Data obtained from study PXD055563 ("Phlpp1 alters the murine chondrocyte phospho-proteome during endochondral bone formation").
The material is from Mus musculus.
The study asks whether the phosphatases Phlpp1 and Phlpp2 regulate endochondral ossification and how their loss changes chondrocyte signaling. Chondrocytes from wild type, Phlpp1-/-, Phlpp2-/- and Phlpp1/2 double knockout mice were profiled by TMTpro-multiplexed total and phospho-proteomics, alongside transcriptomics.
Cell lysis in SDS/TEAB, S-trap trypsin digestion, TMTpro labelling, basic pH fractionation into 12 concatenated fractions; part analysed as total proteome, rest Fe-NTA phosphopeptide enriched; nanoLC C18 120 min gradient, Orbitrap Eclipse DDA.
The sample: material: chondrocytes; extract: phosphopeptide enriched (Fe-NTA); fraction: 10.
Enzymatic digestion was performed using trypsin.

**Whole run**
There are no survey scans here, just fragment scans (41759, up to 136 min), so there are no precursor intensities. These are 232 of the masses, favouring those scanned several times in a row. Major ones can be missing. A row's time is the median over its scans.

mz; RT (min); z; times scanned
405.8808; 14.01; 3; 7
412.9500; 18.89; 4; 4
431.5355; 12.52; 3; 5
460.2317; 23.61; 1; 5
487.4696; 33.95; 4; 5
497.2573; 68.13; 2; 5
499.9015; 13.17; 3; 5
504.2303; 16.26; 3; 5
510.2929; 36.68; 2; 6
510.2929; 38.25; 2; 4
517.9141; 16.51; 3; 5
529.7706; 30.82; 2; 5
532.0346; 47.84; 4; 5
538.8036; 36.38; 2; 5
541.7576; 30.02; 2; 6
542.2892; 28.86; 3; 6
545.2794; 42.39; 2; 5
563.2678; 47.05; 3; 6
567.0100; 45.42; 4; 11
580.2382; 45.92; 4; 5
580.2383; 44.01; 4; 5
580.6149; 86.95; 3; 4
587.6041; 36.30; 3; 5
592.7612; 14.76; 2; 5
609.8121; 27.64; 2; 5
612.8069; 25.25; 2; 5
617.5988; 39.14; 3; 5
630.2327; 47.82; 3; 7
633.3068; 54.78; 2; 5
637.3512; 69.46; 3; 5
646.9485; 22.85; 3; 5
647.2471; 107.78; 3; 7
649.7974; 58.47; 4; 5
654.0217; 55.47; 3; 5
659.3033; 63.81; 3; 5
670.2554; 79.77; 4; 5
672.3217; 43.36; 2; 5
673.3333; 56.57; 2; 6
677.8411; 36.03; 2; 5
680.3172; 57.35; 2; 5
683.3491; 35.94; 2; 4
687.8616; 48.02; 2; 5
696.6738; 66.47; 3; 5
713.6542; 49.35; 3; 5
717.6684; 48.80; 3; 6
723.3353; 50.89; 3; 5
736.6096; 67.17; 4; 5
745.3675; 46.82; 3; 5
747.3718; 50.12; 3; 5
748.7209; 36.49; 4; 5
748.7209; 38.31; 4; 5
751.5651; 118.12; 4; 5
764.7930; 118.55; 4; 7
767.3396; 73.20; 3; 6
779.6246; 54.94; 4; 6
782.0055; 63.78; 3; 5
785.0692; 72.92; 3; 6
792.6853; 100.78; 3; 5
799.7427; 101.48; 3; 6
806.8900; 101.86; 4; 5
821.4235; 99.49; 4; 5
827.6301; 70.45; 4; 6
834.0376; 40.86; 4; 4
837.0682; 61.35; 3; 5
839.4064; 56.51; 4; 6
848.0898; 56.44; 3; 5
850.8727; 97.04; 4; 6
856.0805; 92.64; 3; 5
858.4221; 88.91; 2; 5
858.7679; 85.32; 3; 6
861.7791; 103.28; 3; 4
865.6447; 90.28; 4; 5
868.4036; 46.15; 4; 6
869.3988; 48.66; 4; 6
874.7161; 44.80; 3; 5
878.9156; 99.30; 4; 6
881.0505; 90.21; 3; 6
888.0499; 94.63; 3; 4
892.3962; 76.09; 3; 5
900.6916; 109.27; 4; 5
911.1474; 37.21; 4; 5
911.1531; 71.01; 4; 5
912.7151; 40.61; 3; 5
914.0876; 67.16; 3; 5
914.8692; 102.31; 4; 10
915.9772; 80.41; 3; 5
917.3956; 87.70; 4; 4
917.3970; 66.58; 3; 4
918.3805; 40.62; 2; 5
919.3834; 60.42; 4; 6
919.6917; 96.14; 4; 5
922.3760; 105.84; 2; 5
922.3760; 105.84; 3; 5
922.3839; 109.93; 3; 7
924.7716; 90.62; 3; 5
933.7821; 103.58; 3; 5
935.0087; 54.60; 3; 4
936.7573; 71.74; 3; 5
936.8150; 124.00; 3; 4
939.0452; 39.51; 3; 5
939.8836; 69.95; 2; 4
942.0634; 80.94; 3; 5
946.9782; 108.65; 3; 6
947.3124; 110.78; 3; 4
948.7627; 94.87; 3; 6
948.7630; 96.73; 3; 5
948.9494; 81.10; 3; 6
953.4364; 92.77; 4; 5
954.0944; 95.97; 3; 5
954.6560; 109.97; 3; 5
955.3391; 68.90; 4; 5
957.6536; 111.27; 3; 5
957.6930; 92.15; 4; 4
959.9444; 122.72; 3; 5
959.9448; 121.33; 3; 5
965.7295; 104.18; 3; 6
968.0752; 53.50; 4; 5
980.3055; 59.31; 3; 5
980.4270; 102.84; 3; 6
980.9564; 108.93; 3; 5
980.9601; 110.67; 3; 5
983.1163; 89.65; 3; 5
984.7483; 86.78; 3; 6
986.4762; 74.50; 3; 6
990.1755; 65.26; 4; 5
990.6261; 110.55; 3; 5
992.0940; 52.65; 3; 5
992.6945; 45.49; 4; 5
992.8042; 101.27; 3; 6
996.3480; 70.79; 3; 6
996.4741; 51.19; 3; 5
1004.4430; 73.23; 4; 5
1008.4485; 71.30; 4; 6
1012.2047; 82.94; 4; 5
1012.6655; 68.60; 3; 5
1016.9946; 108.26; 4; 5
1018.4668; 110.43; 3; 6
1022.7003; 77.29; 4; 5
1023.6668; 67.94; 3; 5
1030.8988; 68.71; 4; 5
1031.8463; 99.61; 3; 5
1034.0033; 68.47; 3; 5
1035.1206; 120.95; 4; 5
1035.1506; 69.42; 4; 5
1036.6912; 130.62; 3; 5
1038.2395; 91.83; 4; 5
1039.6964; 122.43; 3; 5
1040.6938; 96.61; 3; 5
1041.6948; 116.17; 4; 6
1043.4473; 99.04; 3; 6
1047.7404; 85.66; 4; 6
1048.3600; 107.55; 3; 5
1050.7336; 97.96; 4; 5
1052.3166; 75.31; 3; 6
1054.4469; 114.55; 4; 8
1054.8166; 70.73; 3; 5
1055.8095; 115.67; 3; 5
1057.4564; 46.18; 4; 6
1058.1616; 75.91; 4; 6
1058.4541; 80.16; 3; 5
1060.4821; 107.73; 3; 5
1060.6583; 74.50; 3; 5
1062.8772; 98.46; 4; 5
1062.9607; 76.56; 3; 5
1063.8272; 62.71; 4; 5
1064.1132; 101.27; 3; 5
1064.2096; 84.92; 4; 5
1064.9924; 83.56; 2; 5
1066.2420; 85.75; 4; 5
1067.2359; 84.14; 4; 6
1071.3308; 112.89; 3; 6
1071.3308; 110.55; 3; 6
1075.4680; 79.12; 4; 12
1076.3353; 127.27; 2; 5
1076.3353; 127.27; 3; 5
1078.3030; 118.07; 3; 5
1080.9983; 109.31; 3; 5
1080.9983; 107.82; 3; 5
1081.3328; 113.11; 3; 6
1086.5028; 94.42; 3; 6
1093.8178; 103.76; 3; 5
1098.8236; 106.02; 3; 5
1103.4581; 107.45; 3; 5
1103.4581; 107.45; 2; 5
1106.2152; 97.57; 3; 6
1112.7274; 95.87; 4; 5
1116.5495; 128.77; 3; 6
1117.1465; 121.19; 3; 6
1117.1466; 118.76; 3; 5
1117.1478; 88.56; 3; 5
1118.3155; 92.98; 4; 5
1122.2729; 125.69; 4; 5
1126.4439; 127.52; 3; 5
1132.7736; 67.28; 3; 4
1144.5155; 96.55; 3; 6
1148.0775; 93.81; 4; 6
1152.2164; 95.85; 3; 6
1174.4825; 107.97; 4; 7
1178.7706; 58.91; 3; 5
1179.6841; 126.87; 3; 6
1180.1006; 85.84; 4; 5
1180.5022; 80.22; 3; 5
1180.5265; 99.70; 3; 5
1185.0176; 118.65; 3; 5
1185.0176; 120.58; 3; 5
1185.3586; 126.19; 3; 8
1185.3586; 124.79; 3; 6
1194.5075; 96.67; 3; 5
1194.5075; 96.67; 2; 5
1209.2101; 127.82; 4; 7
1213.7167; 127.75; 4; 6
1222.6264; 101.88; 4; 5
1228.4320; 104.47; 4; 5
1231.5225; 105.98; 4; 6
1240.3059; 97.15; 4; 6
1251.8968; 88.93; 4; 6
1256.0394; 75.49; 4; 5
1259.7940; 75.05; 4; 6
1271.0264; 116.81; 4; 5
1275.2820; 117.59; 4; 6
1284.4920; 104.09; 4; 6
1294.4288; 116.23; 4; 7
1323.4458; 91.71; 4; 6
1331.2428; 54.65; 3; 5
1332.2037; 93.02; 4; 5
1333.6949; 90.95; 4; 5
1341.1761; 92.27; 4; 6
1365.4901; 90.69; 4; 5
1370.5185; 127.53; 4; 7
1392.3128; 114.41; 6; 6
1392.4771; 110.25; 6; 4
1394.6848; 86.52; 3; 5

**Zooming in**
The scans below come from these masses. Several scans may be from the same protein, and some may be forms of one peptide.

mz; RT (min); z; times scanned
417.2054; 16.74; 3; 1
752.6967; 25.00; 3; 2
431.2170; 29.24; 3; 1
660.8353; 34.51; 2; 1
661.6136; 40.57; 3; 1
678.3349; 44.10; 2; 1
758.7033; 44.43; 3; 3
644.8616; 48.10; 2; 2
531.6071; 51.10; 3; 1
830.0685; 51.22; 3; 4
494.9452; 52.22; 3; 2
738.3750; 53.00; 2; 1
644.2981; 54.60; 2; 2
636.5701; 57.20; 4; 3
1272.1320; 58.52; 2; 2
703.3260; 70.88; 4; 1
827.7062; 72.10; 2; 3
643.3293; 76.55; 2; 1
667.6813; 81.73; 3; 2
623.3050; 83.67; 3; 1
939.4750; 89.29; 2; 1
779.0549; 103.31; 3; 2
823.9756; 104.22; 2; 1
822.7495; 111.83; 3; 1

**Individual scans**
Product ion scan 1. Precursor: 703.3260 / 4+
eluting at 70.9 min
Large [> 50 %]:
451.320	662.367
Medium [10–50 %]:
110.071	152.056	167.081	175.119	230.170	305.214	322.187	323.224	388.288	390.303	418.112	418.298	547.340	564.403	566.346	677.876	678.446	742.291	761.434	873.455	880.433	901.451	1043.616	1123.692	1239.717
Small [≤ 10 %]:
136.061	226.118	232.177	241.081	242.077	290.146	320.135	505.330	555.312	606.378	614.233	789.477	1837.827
Rank 1: [TMTpro]-IEDVGS[Phospho]DEEDDS[Phospho]GK[TMTpro]DK[TMTpro]
Est. probability: 0.99
From: Heat shock protein HSP 90-beta (Hsp90ab1, P11499)
Ions assigned:
m/z 305.21: tag ion
m/z 390.30: a(1)+
m/z 418.30: b(1)+
m/z 451.32: y(1)+
m/z 547.34: b(2)+
m/z 566.35: y(2)+
m/z 662.37: b(3)+
m/z 677.88: y(7)-H3PO4++
m/z 761.43: b(4)+
m/z 1239.72: y(6)-H3PO4+

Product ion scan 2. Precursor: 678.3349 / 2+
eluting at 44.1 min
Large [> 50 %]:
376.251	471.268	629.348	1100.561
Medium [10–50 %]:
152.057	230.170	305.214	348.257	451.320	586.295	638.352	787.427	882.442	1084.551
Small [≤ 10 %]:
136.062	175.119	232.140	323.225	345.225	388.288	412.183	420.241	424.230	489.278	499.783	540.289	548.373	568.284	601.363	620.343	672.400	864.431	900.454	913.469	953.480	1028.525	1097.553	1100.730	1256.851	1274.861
Rank 1: unidentified

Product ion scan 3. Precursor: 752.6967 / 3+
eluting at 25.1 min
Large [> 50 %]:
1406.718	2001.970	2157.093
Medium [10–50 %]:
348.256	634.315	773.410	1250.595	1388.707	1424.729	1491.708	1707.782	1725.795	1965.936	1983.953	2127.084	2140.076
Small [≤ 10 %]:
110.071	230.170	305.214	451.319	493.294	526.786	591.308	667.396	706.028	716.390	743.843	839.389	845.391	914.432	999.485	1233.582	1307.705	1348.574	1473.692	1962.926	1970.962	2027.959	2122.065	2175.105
Rank 1: [TMTpro]-REGS[Phospho]SSSEGRGDTDK[TMTpro]
Est. probability: 0.30
Next best: [TMTpro]-REGSS[Phospho]SSEGRGDTDK[TMTpro] (prob. 0.20); [TMTpro]-REGSSS[Phospho]SEGRGDTDK[TMTpro] (prob. 0.20); [TMTpro]-REGSSSS[Phospho]EGRGDTDK[TMTpro] (prob. 0.15)
The peaks do not settle the modification site.
From: Splicing factor, arginine/serine-rich 19 (Scaf1, Q5U4C3)
Ions assigned, assuming the first:
m/z 305.21: tag ion
m/z 451.32: y(1)+
m/z 526.79: y(7)++
m/z 591.31: y(8)++
m/z 667.40: y(3)+
m/z 716.39: b(4)-H3PO4+
m/z 1491.71: b(12)-H3PO4+
m/z 1707.78: b(14)-H3PO4+

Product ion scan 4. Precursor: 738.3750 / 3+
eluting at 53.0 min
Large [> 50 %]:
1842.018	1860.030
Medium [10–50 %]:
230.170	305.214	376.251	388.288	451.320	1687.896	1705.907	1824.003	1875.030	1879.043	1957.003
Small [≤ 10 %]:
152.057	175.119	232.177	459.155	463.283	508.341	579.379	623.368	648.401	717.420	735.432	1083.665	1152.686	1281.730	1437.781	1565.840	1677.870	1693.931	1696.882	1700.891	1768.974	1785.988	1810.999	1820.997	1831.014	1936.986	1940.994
Rank 1: unassigned

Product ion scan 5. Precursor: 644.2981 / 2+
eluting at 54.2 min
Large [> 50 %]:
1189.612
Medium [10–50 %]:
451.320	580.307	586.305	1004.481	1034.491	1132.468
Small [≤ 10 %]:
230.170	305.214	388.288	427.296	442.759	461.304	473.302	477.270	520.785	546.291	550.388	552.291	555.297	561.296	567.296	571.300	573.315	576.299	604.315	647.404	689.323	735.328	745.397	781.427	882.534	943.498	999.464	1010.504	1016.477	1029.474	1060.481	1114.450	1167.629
Rank 1: no reliable match

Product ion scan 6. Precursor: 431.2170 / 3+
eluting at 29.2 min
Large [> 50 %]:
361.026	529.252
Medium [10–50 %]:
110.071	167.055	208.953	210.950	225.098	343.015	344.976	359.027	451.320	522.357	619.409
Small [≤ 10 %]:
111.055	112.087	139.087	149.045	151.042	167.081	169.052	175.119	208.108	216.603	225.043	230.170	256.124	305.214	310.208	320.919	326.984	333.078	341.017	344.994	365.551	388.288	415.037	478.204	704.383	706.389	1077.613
Rank 1: no reliable match

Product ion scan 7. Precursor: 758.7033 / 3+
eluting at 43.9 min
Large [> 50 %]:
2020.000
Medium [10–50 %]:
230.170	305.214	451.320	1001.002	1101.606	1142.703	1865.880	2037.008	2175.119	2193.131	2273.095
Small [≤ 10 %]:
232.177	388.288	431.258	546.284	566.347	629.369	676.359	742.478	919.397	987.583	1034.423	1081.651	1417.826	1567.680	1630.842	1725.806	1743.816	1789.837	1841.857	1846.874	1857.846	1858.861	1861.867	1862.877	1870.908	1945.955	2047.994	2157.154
Rank 1: [TMTpro]-GS[Phospho]DEEDDSGK[TMTpro]DK[TMTpro]
Est. probability: 0.99
From: Heat shock protein HSP 90-beta (Hsp90ab1, P11499)
Ions assigned:
m/z 305.21: tag ion
m/z 431.26: b(2)-H3PO4+
m/z 451.32: y(1)+
m/z 546.28: b(3)-H3PO4+
m/z 566.35: y(2)+
m/z 629.37: y(6)++
m/z 919.40: b(6)-H3PO4+
m/z 1034.42: b(7)-H3PO4+
m/z 1142.70: y(5)+
m/z 1630.84: y(9)+
m/z 1725.81: b(11)-H3PO4+

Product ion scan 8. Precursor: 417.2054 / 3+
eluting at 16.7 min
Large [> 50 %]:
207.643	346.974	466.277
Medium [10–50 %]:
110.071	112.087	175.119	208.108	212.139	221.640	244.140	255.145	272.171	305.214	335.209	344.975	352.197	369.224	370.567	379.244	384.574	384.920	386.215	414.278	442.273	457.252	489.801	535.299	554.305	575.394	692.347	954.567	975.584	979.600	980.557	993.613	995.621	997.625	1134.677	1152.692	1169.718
Rank 1: [TMTpro]-HSS[Phospho]PAGGPR
Est. probability: 0.65
Next best: [TMTpro]-HS[Phospho]SPAGGPR (prob. 0.30)
The peaks do not settle the modification site.
From: Pro-neuregulin-1, membrane-bound isoform (Nrg1, Q6DR98)
Ions assigned, assuming the first:
m/z 110.07: immonium H
m/z 112.09: immonium R-NH3
m/z 175.12: y(1)+
m/z 221.64: b(1)++
m/z 255.15: y(2)-NH3+
m/z 272.17: y(2)+
m/z 305.21: tag ion
m/z 386.22: y(4)+
m/z 414.28: a(1)+
m/z 442.27: b(1)+
m/z 457.25: y(5)+
m/z 554.31: y(6)+

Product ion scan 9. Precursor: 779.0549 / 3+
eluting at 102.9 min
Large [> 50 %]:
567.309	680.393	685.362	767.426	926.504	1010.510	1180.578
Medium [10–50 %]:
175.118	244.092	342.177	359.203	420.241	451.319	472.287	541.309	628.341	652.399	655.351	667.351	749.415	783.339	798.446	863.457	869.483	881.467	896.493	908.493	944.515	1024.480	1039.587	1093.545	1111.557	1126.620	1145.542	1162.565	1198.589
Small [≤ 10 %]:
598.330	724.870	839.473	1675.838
Rank 1: [TMTpro]-DFLSNETSLGAIGSS[Phospho]LPSR
Est. probability: 0.95
From: Ankyrin repeat and IBR domain-containing protein 1 (Ankib1, Q6ZPS6)
Ions assigned:
m/z 175.12: y(1)+
m/z 244.09: int NE
m/z 342.18: y(3)-NH3+
m/z 359.20: y(3)+
m/z 420.24: b(1)+
m/z 472.29: y(4)+
m/z 541.31: y(5)-H3PO4+
m/z 567.31: b(2)+
m/z 628.34: y(6)-H3PO4+
m/z 652.40: a(3)+
m/z 680.39: b(3)+
m/z 685.36: y(7)-H3PO4+
m/z 749.42: b(4)-H2O+
m/z 767.43: b(4)+
m/z 783.34: y(7)+
m/z 798.45: y(8)-H3PO4+
m/z 863.46: b(5)-H2O+
m/z 869.48: y(9)-H3PO4+
m/z 881.47: b(5)+
m/z 926.50: y(10)-H3PO4+
m/z 1010.51: b(6)+
m/z 1024.48: y(10)+
m/z 1039.59: y(11)-H3PO4+
m/z 1093.55: b(7)-H2O+
m/z 1111.56: b(7)+
m/z 1126.62: y(12)-H3PO4+
m/z 1180.58: b(8)-H2O+
m/z 1198.59: b(8)+

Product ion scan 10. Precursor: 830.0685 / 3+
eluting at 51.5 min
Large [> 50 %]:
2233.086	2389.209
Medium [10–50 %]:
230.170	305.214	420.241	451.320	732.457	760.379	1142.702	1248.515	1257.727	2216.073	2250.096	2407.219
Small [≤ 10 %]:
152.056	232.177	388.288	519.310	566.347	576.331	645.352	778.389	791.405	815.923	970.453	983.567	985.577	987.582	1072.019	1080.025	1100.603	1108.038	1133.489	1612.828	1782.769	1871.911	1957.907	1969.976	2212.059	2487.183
Relative to scan 7, this peptide measures about 214.10 Da heavier. Shared peaks include that scan's y(1)+, y(2)+ and y(5)+.
Rank 1: [TMTpro]-DVGS[Phospho]DEEDDSGK[TMTpro]DK[TMTpro]
Est. probability: 0.99
From: Heat shock protein HSP 90-beta (Hsp90ab1, P11499)
Ions assigned:
m/z 305.21: tag ion
m/z 420.24: b(1)+
m/z 451.32: y(1)+
m/z 519.31: b(2)+
m/z 566.35: y(2)+
m/z 576.33: b(3)+
m/z 645.35: b(4)-H3PO4+
m/z 760.38: b(5)-H3PO4+
m/z 815.92: y(9)++
m/z 970.45: b(13)-H3PO4++
m/z 1133.49: b(8)-H3PO4+
m/z 1142.70: y(5)+
m/z 1248.52: b(9)-H3PO4+
m/z 1257.73: y(6)+
m/z 1612.83: y(9)-H2O+
m/z 1871.91: y(12)-H3PO4+

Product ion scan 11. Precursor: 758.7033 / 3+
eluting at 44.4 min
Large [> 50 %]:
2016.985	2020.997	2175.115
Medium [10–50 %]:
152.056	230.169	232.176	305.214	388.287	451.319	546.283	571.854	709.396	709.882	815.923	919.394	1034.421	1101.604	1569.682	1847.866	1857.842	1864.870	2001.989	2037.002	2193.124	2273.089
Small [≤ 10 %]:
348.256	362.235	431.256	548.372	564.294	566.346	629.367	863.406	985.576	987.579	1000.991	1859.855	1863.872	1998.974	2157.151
Same precursor as scan 7. The peaks in common include that scan's y(1)+, y(2)+ and y(6)++.
Rank 1: [TMTpro]-GS[Phospho]DEEDDSGK[TMTpro]DK[TMTpro]
Est. probability: 0.99
From: Heat shock protein HSP 90-beta (Hsp90ab1, P11499)
Ions assigned:
m/z 305.21: tag ion
m/z 362.24: b(1)+
m/z 431.26: b(2)-H3PO4+
m/z 451.32: y(1)+
m/z 546.28: b(3)-H3PO4+
m/z 566.35: y(2)+
m/z 571.85: y(5)++
m/z 629.37: y(6)++
m/z 815.92: y(9)++
m/z 863.41: b(11)-H3PO4++
m/z 919.39: b(6)-H3PO4+
m/z 1034.42: b(7)-H3PO4+

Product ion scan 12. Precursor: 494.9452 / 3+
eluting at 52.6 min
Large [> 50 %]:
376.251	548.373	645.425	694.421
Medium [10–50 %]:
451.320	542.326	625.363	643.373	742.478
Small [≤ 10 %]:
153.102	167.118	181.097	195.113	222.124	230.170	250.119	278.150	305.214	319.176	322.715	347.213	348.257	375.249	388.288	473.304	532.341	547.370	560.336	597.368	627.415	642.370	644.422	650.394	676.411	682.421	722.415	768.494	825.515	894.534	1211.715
Rank 1: [TMTpro]-APST[Phospho]PPPK[TMTpro]
Est. probability: 0.95
From: Splicing factor, arginine/serine-rich 19 (Scaf1, Q5U4C3)
Ions assigned:
m/z 167.12: int PP-CO
m/z 195.11: int PP
m/z 305.21: tag ion
m/z 348.26: a(1)+
m/z 376.25: b(1)+
m/z 451.32: y(1)+
m/z 473.30: b(2)+
m/z 532.34: a(3)+
m/z 542.33: b(3)-H2O+
m/z 548.37: y(2)+
m/z 560.34: b(3)+
m/z 627.42: y(3)-H2O+
m/z 643.37: b(4)-H3PO4+
m/z 645.43: y(3)+
m/z 742.48: y(4)+
m/z 825.52: y(5)-H3PO4+

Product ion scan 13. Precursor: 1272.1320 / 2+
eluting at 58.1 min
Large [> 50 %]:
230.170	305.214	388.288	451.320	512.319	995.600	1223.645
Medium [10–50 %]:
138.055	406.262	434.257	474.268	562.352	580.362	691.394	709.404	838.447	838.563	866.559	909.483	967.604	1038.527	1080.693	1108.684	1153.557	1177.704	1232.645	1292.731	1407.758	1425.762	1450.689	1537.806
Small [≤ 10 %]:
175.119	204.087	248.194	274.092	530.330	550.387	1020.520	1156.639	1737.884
Rank 1: [TMTpro]-EK[TMTpro]EIS[Phospho]DDEAEEEK[TMTpro]
Est. probability: 0.99
From: Heat shock protein HSP 90-beta (Hsp90ab1, P11499)
Ions assigned:
m/z 305.21: tag ion
m/z 406.26: a(1)+
m/z 434.26: b(1)+
m/z 451.32: y(1)+
m/z 562.35: y(2)-H2O+
m/z 580.36: y(2)+
m/z 691.39: y(3)-H2O+
m/z 709.40: y(3)+
m/z 838.45: y(4)+
m/z 838.56: a(2)+
m/z 866.56: b(2)+
m/z 909.48: y(5)+
m/z 967.60: a(3)+
m/z 995.60: b(3)+
m/z 1020.52: y(6)-H2O+
m/z 1038.53: y(6)+
m/z 1080.69: a(4)+
m/z 1108.68: b(4)+
m/z 1153.56: y(7)+
m/z 1177.70: b(5)-H3PO4+
m/z 1292.73: b(6)-H3PO4+
m/z 1407.76: b(7)-H3PO4+
m/z 1450.69: y(10)-H3PO4+

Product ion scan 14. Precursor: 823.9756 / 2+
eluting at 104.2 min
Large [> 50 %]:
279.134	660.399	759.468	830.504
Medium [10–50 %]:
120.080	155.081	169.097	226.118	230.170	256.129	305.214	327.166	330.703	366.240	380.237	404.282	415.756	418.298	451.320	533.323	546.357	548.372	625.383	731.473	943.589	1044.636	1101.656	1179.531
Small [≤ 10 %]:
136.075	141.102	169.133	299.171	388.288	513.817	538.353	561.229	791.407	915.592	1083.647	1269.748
Rank 1: [TMTpro]-LQNVAITGPAVPY
Est. probability: 0.99
From: E3 ubiquitin-protein ligase NEDD4 (Nedd4, P46935)
Ions assigned:
m/z 136.08: immonium Y
m/z 141.10: int PA-CO
m/z 155.08: int GP
m/z 169.10: int PA
m/z 226.12: int GPA
m/z 256.13: int TGP
m/z 279.13: y(2)+
m/z 305.21: tag ion
m/z 327.17: int TGPA
m/z 418.30: b(1)+
m/z 546.36: b(2)+
m/z 660.40: b(3)+
m/z 731.47: a(4)+
m/z 759.47: b(4)+
m/z 830.50: b(5)+
m/z 915.59: a(6)+
m/z 943.59: b(6)+
m/z 1044.64: b(7)+
m/z 1083.65: b(8)-H2O+
m/z 1101.66: b(8)+
m/z 1269.75: b(10)+

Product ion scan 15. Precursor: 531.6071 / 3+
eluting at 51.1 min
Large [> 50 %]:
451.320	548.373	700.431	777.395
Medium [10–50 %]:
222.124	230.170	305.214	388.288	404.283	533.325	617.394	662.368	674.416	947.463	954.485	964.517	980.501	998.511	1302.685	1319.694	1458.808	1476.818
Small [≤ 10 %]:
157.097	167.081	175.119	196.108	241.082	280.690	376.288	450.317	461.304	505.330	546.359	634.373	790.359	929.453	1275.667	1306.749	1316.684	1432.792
Rank 1: [TMTpro]-VEEDTS[Phospho]PK[TMTpro]
Est. probability: 0.95
From: Chromatin assembly factor 1 subunit A (Chaf1a, Q9QWF0)
Ions assigned:
m/z 305.21: tag ion
m/z 376.29: a(1)+
m/z 404.28: b(1)+
m/z 451.32: y(1)+
m/z 505.33: a(2)+
m/z 533.33: b(2)+
m/z 548.37: y(2)+
m/z 617.39: y(3)-H3PO4+
m/z 634.37: a(3)+
m/z 662.37: b(3)+
m/z 777.40: b(4)+
m/z 947.46: b(6)-H3PO4+

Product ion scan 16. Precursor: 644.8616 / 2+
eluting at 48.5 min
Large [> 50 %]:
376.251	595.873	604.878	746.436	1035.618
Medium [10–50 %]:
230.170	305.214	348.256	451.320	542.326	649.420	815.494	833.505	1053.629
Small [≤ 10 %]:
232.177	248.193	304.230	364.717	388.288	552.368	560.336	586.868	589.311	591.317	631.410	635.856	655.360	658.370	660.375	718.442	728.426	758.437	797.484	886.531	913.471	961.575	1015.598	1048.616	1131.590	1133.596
Rank 1: unassigned

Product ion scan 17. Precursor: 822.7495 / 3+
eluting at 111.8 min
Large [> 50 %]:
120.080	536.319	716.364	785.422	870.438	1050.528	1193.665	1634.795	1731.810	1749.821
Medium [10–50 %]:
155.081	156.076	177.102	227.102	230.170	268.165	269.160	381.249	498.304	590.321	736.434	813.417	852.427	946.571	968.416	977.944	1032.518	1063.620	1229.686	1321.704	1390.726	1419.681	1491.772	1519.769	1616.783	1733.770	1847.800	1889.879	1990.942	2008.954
Rank 1: [TMTpro]-GGGGGGS[Phospho]PGPTAGPEPLSLPGILH
Est. probability: 0.99
From: Striatin-4 (Strn4, P58404)
Ions assigned:
m/z 156.08: y(1)+
m/z 268.17: int LPG
m/z 269.16: y(2)+
m/z 381.25: int LPGI
m/z 536.32: y(5)+
m/z 590.32: b(5)+
m/z 716.36: b(7)-H3PO4+
m/z 736.43: y(7)+
m/z 813.42: b(8)-H3PO4+
m/z 870.44: b(9)-H3PO4+
m/z 946.57: y(9)+
m/z 968.42: b(9)+
m/z 1229.69: y(12)+

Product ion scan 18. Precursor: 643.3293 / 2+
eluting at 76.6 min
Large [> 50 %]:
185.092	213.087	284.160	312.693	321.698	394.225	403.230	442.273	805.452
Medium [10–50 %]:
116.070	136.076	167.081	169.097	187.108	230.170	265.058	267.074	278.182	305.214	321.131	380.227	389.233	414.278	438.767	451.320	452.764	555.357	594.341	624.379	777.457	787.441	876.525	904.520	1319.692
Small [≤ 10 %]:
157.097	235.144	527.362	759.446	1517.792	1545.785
Rank 1: [TMTpro]-HLSYVVS[Phospho]P
Est. probability: 0.99
From: ERBB receptor feedback inhibitor 1 (Errfi1, Q99JZ7)
Ions assigned:
m/z 116.07: y(1)+
m/z 136.08: immonium Y
m/z 185.09: y(2)-H3PO4+
m/z 265.06: y(2)-H2O+
m/z 267.07: int VS[Phospho]
m/z 284.16: y(3)-H3PO4+
m/z 305.21: tag ion
m/z 394.23: b(4)-H2O++
m/z 403.23: b(4)++
m/z 414.28: a(1)+
m/z 442.27: b(1)+
m/z 452.76: b(5)++
m/z 527.36: a(2)+
m/z 555.36: b(2)+
m/z 594.34: prec-H3PO4++
m/z 624.38: b(3)-H2O+
m/z 777.46: a(4)+
m/z 787.44: b(4)-H2O+
m/z 805.45: b(4)+
m/z 876.53: a(5)+
m/z 904.52: b(5)+

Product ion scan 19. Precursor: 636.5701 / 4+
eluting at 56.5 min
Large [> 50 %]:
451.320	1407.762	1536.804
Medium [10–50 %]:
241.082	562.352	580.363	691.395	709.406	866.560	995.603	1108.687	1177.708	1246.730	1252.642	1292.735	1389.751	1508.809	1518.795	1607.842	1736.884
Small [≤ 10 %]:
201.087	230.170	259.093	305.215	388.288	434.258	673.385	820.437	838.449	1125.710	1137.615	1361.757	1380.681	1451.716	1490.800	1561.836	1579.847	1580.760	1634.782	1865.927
Same neutral mass as scan 13, in a different charge state, but 2 min earlier. The peaks in common include scan 13's b(1)+, b(2)+, b(3)+, b(4)+, y(1)+, y(2)+, y(3)+ and y(4)+.
Rank 1: [TMTpro]-EK[TMTpro]EIS[Phospho]DDEAEEEK[TMTpro]
Est. probability: 0.99
From: Heat shock protein HSP 90-beta (Hsp90ab1, P11499)
Ions assigned:
m/z 201.09: int EA
m/z 241.08: int EE-H2O
m/z 259.09: int EE
m/z 305.22: tag ion
m/z 434.26: b(1)+
m/z 451.32: y(1)+
m/z 562.35: y(2)-H2O+
m/z 580.36: y(2)+
m/z 691.40: y(3)-H2O+
m/z 709.41: y(3)+
m/z 820.44: y(4)-H2O+
m/z 838.45: y(4)+
m/z 866.56: b(2)+
m/z 995.60: b(3)+
m/z 1108.69: b(4)+
m/z 1177.71: b(5)-H3PO4+
m/z 1292.74: b(6)-H3PO4+
m/z 1407.76: b(7)-H3PO4+
m/z 1536.80: b(8)-H3PO4+
m/z 1607.84: b(9)-H3PO4+
m/z 1634.78: b(8)+
m/z 1736.88: b(10)-H3PO4+
m/z 1865.93: b(11)-H3PO4+

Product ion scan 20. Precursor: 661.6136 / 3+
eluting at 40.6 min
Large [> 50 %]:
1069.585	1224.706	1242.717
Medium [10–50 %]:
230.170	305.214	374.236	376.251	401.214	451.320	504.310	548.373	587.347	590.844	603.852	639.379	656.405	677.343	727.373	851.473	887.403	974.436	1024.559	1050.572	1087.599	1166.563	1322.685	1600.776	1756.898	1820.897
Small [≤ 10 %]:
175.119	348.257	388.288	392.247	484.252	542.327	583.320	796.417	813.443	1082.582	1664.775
Rank 1: [TMTpro]-AQT[Phospho]PESC[Carbamidomethyl]GSVT[Phospho]PER
Est. probability: 0.98
From: Filamin A-interacting protein 1-like (Filip1l, Q6P6L0)
Ions assigned:
m/z 175.12: y(1)+
m/z 305.21: tag ion
m/z 348.26: a(1)+
m/z 376.25: b(1)+
m/z 401.21: y(3)+
m/z 484.25: y(4)-H3PO4+
m/z 504.31: b(2)+
m/z 583.32: y(5)-H3PO4+
m/z 587.35: b(3)-H3PO4+
m/z 727.37: y(7)-H3PO4+
m/z 813.44: b(5)-H3PO4+
m/z 887.40: y(8)-H3PO4+
m/z 974.44: y(9)-H3PO4+

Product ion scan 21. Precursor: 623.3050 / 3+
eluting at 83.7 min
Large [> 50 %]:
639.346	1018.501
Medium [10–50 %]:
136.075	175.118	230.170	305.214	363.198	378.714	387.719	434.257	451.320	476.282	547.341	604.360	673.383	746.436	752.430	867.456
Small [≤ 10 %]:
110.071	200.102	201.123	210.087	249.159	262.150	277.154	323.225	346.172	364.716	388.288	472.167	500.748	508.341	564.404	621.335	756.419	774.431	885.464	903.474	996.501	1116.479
Rank 1: [TMTpro]-ELGS[Phospho]TEDIYITSR
Est. probability: 0.70
Next best: [TMTpro]-ELGST[Phospho]EDIYITSR (prob. 0.30)
The peaks do not settle the modification site.
From: Disheveled-associated activator of morphogenesis 2 (Daam2, Q80U19)
Ions assigned, assuming the first:
m/z 136.08: immonium Y
m/z 175.12: y(1)+
m/z 249.16: int IY-CO
m/z 262.15: y(2)+
m/z 277.15: int IY
m/z 305.21: tag ion
m/z 346.17: y(3)-NH3+
m/z 363.20: y(3)+
m/z 434.26: b(1)+
m/z 476.28: y(4)+
m/z 547.34: b(2)+
m/z 604.36: b(3)+
m/z 621.34: y(5)-H2O+
m/z 639.35: y(5)+
m/z 673.38: b(4)-H3PO4+
m/z 752.43: y(6)+
m/z 774.43: b(5)-H3PO4+
m/z 867.46: y(7)+
m/z 903.47: b(6)-H3PO4+
m/z 996.50: y(8)+
m/z 1018.50: b(7)-H3PO4+
m/z 1116.48: b(7)+

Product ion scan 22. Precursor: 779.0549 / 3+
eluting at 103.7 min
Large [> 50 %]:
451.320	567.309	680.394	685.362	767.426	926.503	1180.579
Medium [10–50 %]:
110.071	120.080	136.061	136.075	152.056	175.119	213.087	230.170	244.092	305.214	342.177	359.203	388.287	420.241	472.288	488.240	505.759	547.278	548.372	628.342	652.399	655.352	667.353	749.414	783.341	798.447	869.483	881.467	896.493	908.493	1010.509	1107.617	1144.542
The same precursor as scan 9. Recurring here: scan 9's b(3)+, b(4)+, b(5)+, b(6)+, y(1)+, y(3)+, y(4)+ and y(7)+.
Rank 1: [TMTpro]-DFLSNETSLGAIGSS[Phospho]LPSR
Est. probability: 0.65
Next best: [TMTpro]-DFLSNETSLGAIGS[Phospho]SLPSR (prob. 0.35)
The peaks do not settle the modification site.
From: Ankyrin repeat and IBR domain-containing protein 1 (Ankib1, Q6ZPS6)
Ions assigned, assuming the first:
m/z 120.08: immonium F
m/z 175.12: y(1)+
m/z 244.09: int NE
m/z 305.21: tag ion
m/z 342.18: y(3)-NH3+
m/z 359.20: y(3)+
m/z 420.24: b(1)+
m/z 472.29: y(4)+
m/z 567.31: b(2)+
m/z 628.34: y(6)-H3PO4+
m/z 652.40: a(3)+
m/z 680.39: b(3)+
m/z 685.36: y(7)-H3PO4+
m/z 749.41: b(4)-H2O+
m/z 767.43: b(4)+
m/z 783.34: y(7)+
m/z 798.45: y(8)-H3PO4+
m/z 869.48: y(9)-H3PO4+
m/z 881.47: b(5)+
m/z 926.50: y(10)-H3PO4+
m/z 1010.51: b(6)+
m/z 1180.58: b(8)-H2O+

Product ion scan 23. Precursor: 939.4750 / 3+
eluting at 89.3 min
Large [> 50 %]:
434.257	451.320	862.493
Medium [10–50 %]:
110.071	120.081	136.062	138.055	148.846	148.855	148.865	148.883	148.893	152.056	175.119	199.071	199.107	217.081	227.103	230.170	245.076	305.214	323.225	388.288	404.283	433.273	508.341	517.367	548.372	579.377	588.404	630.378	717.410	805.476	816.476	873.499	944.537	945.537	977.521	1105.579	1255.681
Rank 1: [TMTpro]-EPVSVGALS[Phospho]EGEGLGADGPEQK[TMTpro] as its M+2 isotope
Est. probability: 0.99
From: SURP and G-patch domain-containing protein 2 (Sugp2, Q8CH09)
Ions assigned:
m/z 199.11: int PE-CO
m/z 227.10: int PE
m/z 305.21: tag ion
m/z 434.26: b(1)+
m/z 451.32: y(1)+
m/z 579.38: y(2)+
m/z 630.38: b(3)+
m/z 717.41: b(4)+
m/z 805.48: y(4)+
m/z 816.48: b(5)+
m/z 862.49: y(5)+
m/z 873.50: b(6)+
m/z 944.54: b(7)+
m/z 945.54: b(7)+ 13C
m/z 977.52: y(6)+
m/z 1105.58: y(8)+
m/z 1255.68: b(10)-H3PO4+

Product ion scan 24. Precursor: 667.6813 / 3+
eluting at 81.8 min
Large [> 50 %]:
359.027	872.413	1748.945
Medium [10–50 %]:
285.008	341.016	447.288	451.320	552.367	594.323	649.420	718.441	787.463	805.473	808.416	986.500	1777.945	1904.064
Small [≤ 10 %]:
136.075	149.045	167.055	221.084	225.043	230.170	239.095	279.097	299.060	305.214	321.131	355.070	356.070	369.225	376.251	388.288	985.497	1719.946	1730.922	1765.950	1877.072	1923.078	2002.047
Rank 1: [TMTpro]-AAM[Oxidation]YDIISS[Phospho]PTK[TMTpro]
Est. probability: 0.90
Next best: [TMTpro]-AAM[Oxidation]YDIIS[Phospho]SPTK[TMTpro] (prob. 0.05)
The peaks do not settle the modification site.
From: Nipped-B-like protein (Nipbl, Q6KCD5)
Ions assigned, assuming the first:
m/z 136.08: immonium Y
m/z 305.21: tag ion
m/z 376.25: b(1)+
m/z 447.29: b(2)+
m/z 451.32: y(1)+
m/z 552.37: y(2)+
m/z 594.32: b(3)+
m/z 649.42: y(3)+
m/z 718.44: y(4)-H3PO4+
m/z 805.47: y(5)-H3PO4+
m/z 808.42: b(5)-CH4SO+
m/z 872.41: b(5)+
m/z 985.50: b(6)+

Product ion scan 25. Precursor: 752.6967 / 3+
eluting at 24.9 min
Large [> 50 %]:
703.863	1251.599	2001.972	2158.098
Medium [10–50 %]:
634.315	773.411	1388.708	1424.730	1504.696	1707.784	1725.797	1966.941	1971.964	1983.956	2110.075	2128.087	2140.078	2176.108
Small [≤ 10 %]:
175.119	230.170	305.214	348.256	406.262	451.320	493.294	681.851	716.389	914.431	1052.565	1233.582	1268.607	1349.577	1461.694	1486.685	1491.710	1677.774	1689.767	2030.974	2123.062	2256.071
Rank 1: [TMTpro]-REGS[Phospho]SSSEGRGDTDK[TMTpro]
Est. probability: 0.30
Next best: [TMTpro]-REGSS[Phospho]SSEGRGDTDK[TMTpro] (prob. 0.25); [TMTpro]-REGSSS[Phospho]SEGRGDTDK[TMTpro] (prob. 0.20); [TMTpro]-REGSSSS[Phospho]EGRGDTDK[TMTpro] (prob. 0.10)
The peaks do not settle the modification site.
From: Splicing factor, arginine/serine-rich 19 (Scaf1, Q5U4C3)
Ions assigned, assuming the first:
m/z 305.21: tag ion
m/z 451.32: y(1)+
m/z 716.39: b(4)-H3PO4+
m/z 1052.57: y(7)+
m/z 1251.60: y(9)-NH3+
m/z 1491.71: b(12)-H3PO4+
m/z 1707.78: b(14)-H3PO4+
m/z 2256.07: prec+

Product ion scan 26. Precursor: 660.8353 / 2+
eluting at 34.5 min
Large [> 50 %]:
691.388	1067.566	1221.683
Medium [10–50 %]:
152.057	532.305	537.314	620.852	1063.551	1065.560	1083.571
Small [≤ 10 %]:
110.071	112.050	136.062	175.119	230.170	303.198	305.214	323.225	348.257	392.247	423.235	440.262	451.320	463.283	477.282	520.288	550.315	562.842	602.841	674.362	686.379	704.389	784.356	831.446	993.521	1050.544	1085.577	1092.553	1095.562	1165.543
Rank 1: [TMTpro]-SAS[Phospho]PGPPPAR
Est. probability: 0.99
From: Splicing factor, arginine/serine-rich 19 (Scaf1, Q5U4C3)
Ions assigned:
m/z 175.12: y(1)+
m/z 305.21: tag ion
m/z 392.25: b(1)+
m/z 423.24: y(4)-NH3+
m/z 440.26: y(4)+
m/z 463.28: b(2)+
m/z 520.29: y(5)-NH3+
m/z 532.31: b(3)-H3PO4+
m/z 537.31: y(5)+
m/z 674.36: y(7)-NH3+
m/z 686.38: b(5)-H3PO4+
m/z 691.39: y(7)+
m/z 784.36: b(5)+
m/z 831.45: y(9)-H3PO4+

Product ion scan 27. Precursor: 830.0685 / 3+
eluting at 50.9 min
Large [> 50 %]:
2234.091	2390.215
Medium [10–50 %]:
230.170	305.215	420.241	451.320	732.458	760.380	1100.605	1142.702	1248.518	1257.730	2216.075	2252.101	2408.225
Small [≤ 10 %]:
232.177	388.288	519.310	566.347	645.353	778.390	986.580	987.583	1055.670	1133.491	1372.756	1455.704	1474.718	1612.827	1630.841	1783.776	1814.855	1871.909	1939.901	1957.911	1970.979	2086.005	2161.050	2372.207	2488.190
The same precursor as scan 10. Recurring here: scan 10's b(1)+, b(2)+, y(1)+, y(2)+, y(5)+ and y(6)+.
Rank 1: [TMTpro]-DVGS[Phospho]DEEDDSGK[TMTpro]DK[TMTpro]
Est. probability: 0.99
From: Heat shock protein HSP 90-beta (Hsp90ab1, P11499)
Ions assigned:
m/z 305.22: tag ion
m/z 420.24: b(1)+
m/z 451.32: y(1)+
m/z 519.31: b(2)+
m/z 566.35: y(2)+
m/z 645.35: b(4)-H3PO4+
m/z 760.38: b(5)-H3PO4+
m/z 1055.67: y(4)+
m/z 1133.49: b(8)-H3PO4+
m/z 1142.70: y(5)+
m/z 1248.52: b(9)-H3PO4+
m/z 1257.73: y(6)+
m/z 1372.76: y(7)+
m/z 1612.83: y(9)-H2O+
m/z 1630.84: y(9)+
m/z 1871.91: y(12)-H3PO4+
m/z 1939.90: b(13)-H3PO4+
m/z 1970.98: y(13)-H3PO4+
m/z 2488.19: prec+

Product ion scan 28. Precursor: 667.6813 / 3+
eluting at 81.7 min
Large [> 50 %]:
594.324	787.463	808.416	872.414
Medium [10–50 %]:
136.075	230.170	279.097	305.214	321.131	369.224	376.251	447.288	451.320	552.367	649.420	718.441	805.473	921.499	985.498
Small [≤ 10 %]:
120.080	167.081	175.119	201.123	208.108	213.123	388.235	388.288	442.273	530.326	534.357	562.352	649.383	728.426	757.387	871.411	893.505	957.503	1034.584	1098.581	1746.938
Same precursor as scan 24 and at about the same time. Recurring here: scan 24's b(1)+, b(2)+, b(3)+, b(5)+, b(6)+, y(1)+, y(2)+ and y(3)+.
Rank 1: [TMTpro]-AAM[Oxidation]YDIISS[Phospho]PTK[TMTpro]
Est. probability: 0.95
From: Nipped-B-like protein (Nipbl, Q6KCD5)
Ions assigned:
m/z 136.08: immonium Y
m/z 201.12: int IS
m/z 279.10: int YD
m/z 305.21: tag ion
m/z 376.25: b(1)+
m/z 447.29: b(2)+
m/z 451.32: y(1)+
m/z 530.33: b(3)-CH4SO+
m/z 534.36: y(2)-H2O+
m/z 552.37: y(2)+
m/z 594.32: b(3)+
m/z 649.42: y(3)+
m/z 718.44: y(4)-H3PO4+
m/z 757.39: b(4)+
m/z 805.47: y(5)-H3PO4+
m/z 808.42: b(5)-CH4SO+
m/z 872.41: b(5)+
m/z 921.50: b(6)-CH4SO+
m/z 957.50: a(6)+
m/z 985.50: b(6)+
m/z 1034.58: b(7)-CH4SO+
m/z 1098.58: b(7)+

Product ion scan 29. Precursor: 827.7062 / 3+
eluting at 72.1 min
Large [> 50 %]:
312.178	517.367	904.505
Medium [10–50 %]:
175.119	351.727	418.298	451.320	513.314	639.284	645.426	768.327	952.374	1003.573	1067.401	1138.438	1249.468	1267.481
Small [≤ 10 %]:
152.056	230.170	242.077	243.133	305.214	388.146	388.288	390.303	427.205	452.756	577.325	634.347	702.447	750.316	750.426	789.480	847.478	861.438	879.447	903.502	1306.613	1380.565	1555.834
Rank 1: [TMTpro]-IVQGSDVLEADS[Phospho]DEPDDHR
Est. probability: 0.99
From: Probable helicase senataxin (Setx, A2AKX3)
Ions assigned:
m/z 175.12: y(1)+
m/z 243.13: int LE
m/z 305.21: tag ion
m/z 312.18: y(2)+
m/z 388.15: int QGSD
m/z 390.30: a(1)+
m/z 418.30: b(1)+
m/z 427.21: y(3)+
m/z 517.37: b(2)+
m/z 639.28: y(5)+
m/z 645.43: b(3)+
m/z 702.45: b(4)+
m/z 750.32: y(6)-H2O+
m/z 768.33: y(6)+
m/z 789.48: b(5)+
m/z 904.51: b(6)+
m/z 952.37: y(8)-H3PO4+
m/z 1003.57: b(7)+
m/z 1067.40: y(9)-H3PO4+
m/z 1138.44: y(10)-H3PO4+
m/z 1267.48: y(11)-H3PO4+
m/z 1380.57: y(12)-H3PO4+

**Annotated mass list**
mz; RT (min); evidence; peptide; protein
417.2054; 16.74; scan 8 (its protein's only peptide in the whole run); [TMTpro]-HSS[Phospho]PAGGPR (site uncertain); Nrg1 (rests on one peptide)
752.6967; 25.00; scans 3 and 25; [TMTpro]-REGS[Phospho]SSSEGRGDTDK[TMTpro] (site uncertain); Scaf1
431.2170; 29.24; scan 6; unlabelled; -
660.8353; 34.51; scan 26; [TMTpro]-SAS[Phospho]PGPPPAR; Scaf1
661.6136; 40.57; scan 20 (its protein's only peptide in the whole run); [TMTpro]-AQT[Phospho]PESC[Carbamidomethyl]GSVT[Phospho]PER; Filip1l (rests on one peptide)
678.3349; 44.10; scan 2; unlabelled; -
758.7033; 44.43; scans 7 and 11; [TMTpro]-GS[Phospho]DEEDDSGK[TMTpro]DK[TMTpro]; Hsp90ab1
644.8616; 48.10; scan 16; unlabelled; -
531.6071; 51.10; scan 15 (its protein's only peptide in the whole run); [TMTpro]-VEEDTS[Phospho]PK[TMTpro]; Chaf1a (rests on one peptide)
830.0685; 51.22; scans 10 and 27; [TMTpro]-DVGS[Phospho]DEEDDSGK[TMTpro]DK[TMTpro]; Hsp90ab1
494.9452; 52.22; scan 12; [TMTpro]-APST[Phospho]PPPK[TMTpro]; Scaf1
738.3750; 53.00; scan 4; unlabelled; -
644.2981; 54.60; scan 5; unlabelled; -
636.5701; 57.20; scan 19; [TMTpro]-EK[TMTpro]EIS[Phospho]DDEAEEEK[TMTpro]; Hsp90ab1
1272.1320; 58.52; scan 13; [TMTpro]-EK[TMTpro]EIS[Phospho]DDEAEEEK[TMTpro]; Hsp90ab1
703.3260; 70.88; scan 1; [TMTpro]-IEDVGS[Phospho]DEEDDS[Phospho]GK[TMTpro]DK[TMTpro]; Hsp90ab1
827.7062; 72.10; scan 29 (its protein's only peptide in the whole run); [TMTpro]-IVQGSDVLEADS[Phospho]DEPDDHR; Setx (rests on one peptide)
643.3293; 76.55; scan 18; [TMTpro]-HLSYVVS[Phospho]P; Errfi1
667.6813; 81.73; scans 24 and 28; [TMTpro]-AAM[Oxidation]YDIISS[Phospho]PTK[TMTpro]; Nipbl
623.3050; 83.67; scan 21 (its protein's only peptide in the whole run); [TMTpro]-ELGS[Phospho]TEDIYITSR (site uncertain); Daam2 (rests on one peptide)
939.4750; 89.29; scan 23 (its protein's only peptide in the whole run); [TMTpro]-EPVSVGALS[Phospho]EGEGLGADGPEQK[TMTpro] as its M+2 isotope; Sugp2 (rests on one peptide)
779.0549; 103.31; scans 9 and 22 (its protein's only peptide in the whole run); [TMTpro]-DFLSNETSLGAIGSS[Phospho]LPSR; Ankib1 (rests on one peptide)
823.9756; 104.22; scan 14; [TMTpro]-LQNVAITGPAVPY; Nedd4
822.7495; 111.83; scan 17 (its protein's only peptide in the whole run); [TMTpro]-GGGGGGS[Phospho]PGPTAGPEPLSLPGILH; Strn4 (rests on one peptide)

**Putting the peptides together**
- Scans 1, 7, 10, 11, 13, 19 and 27: 4 peptides of Heat shock protein HSP 90-beta (Hsp90ab1, P11499). These scans cover residues 222-234 and 250-265 of its 724 residues.
- Scans 3, 12, 25 and 26: 3 peptides of Splicing factor, arginine/serine-rich 19 (Scaf1, Q5U4C3). These scans cover residues 491-500, 920-927 and 1136-1150 of its 1256 residues.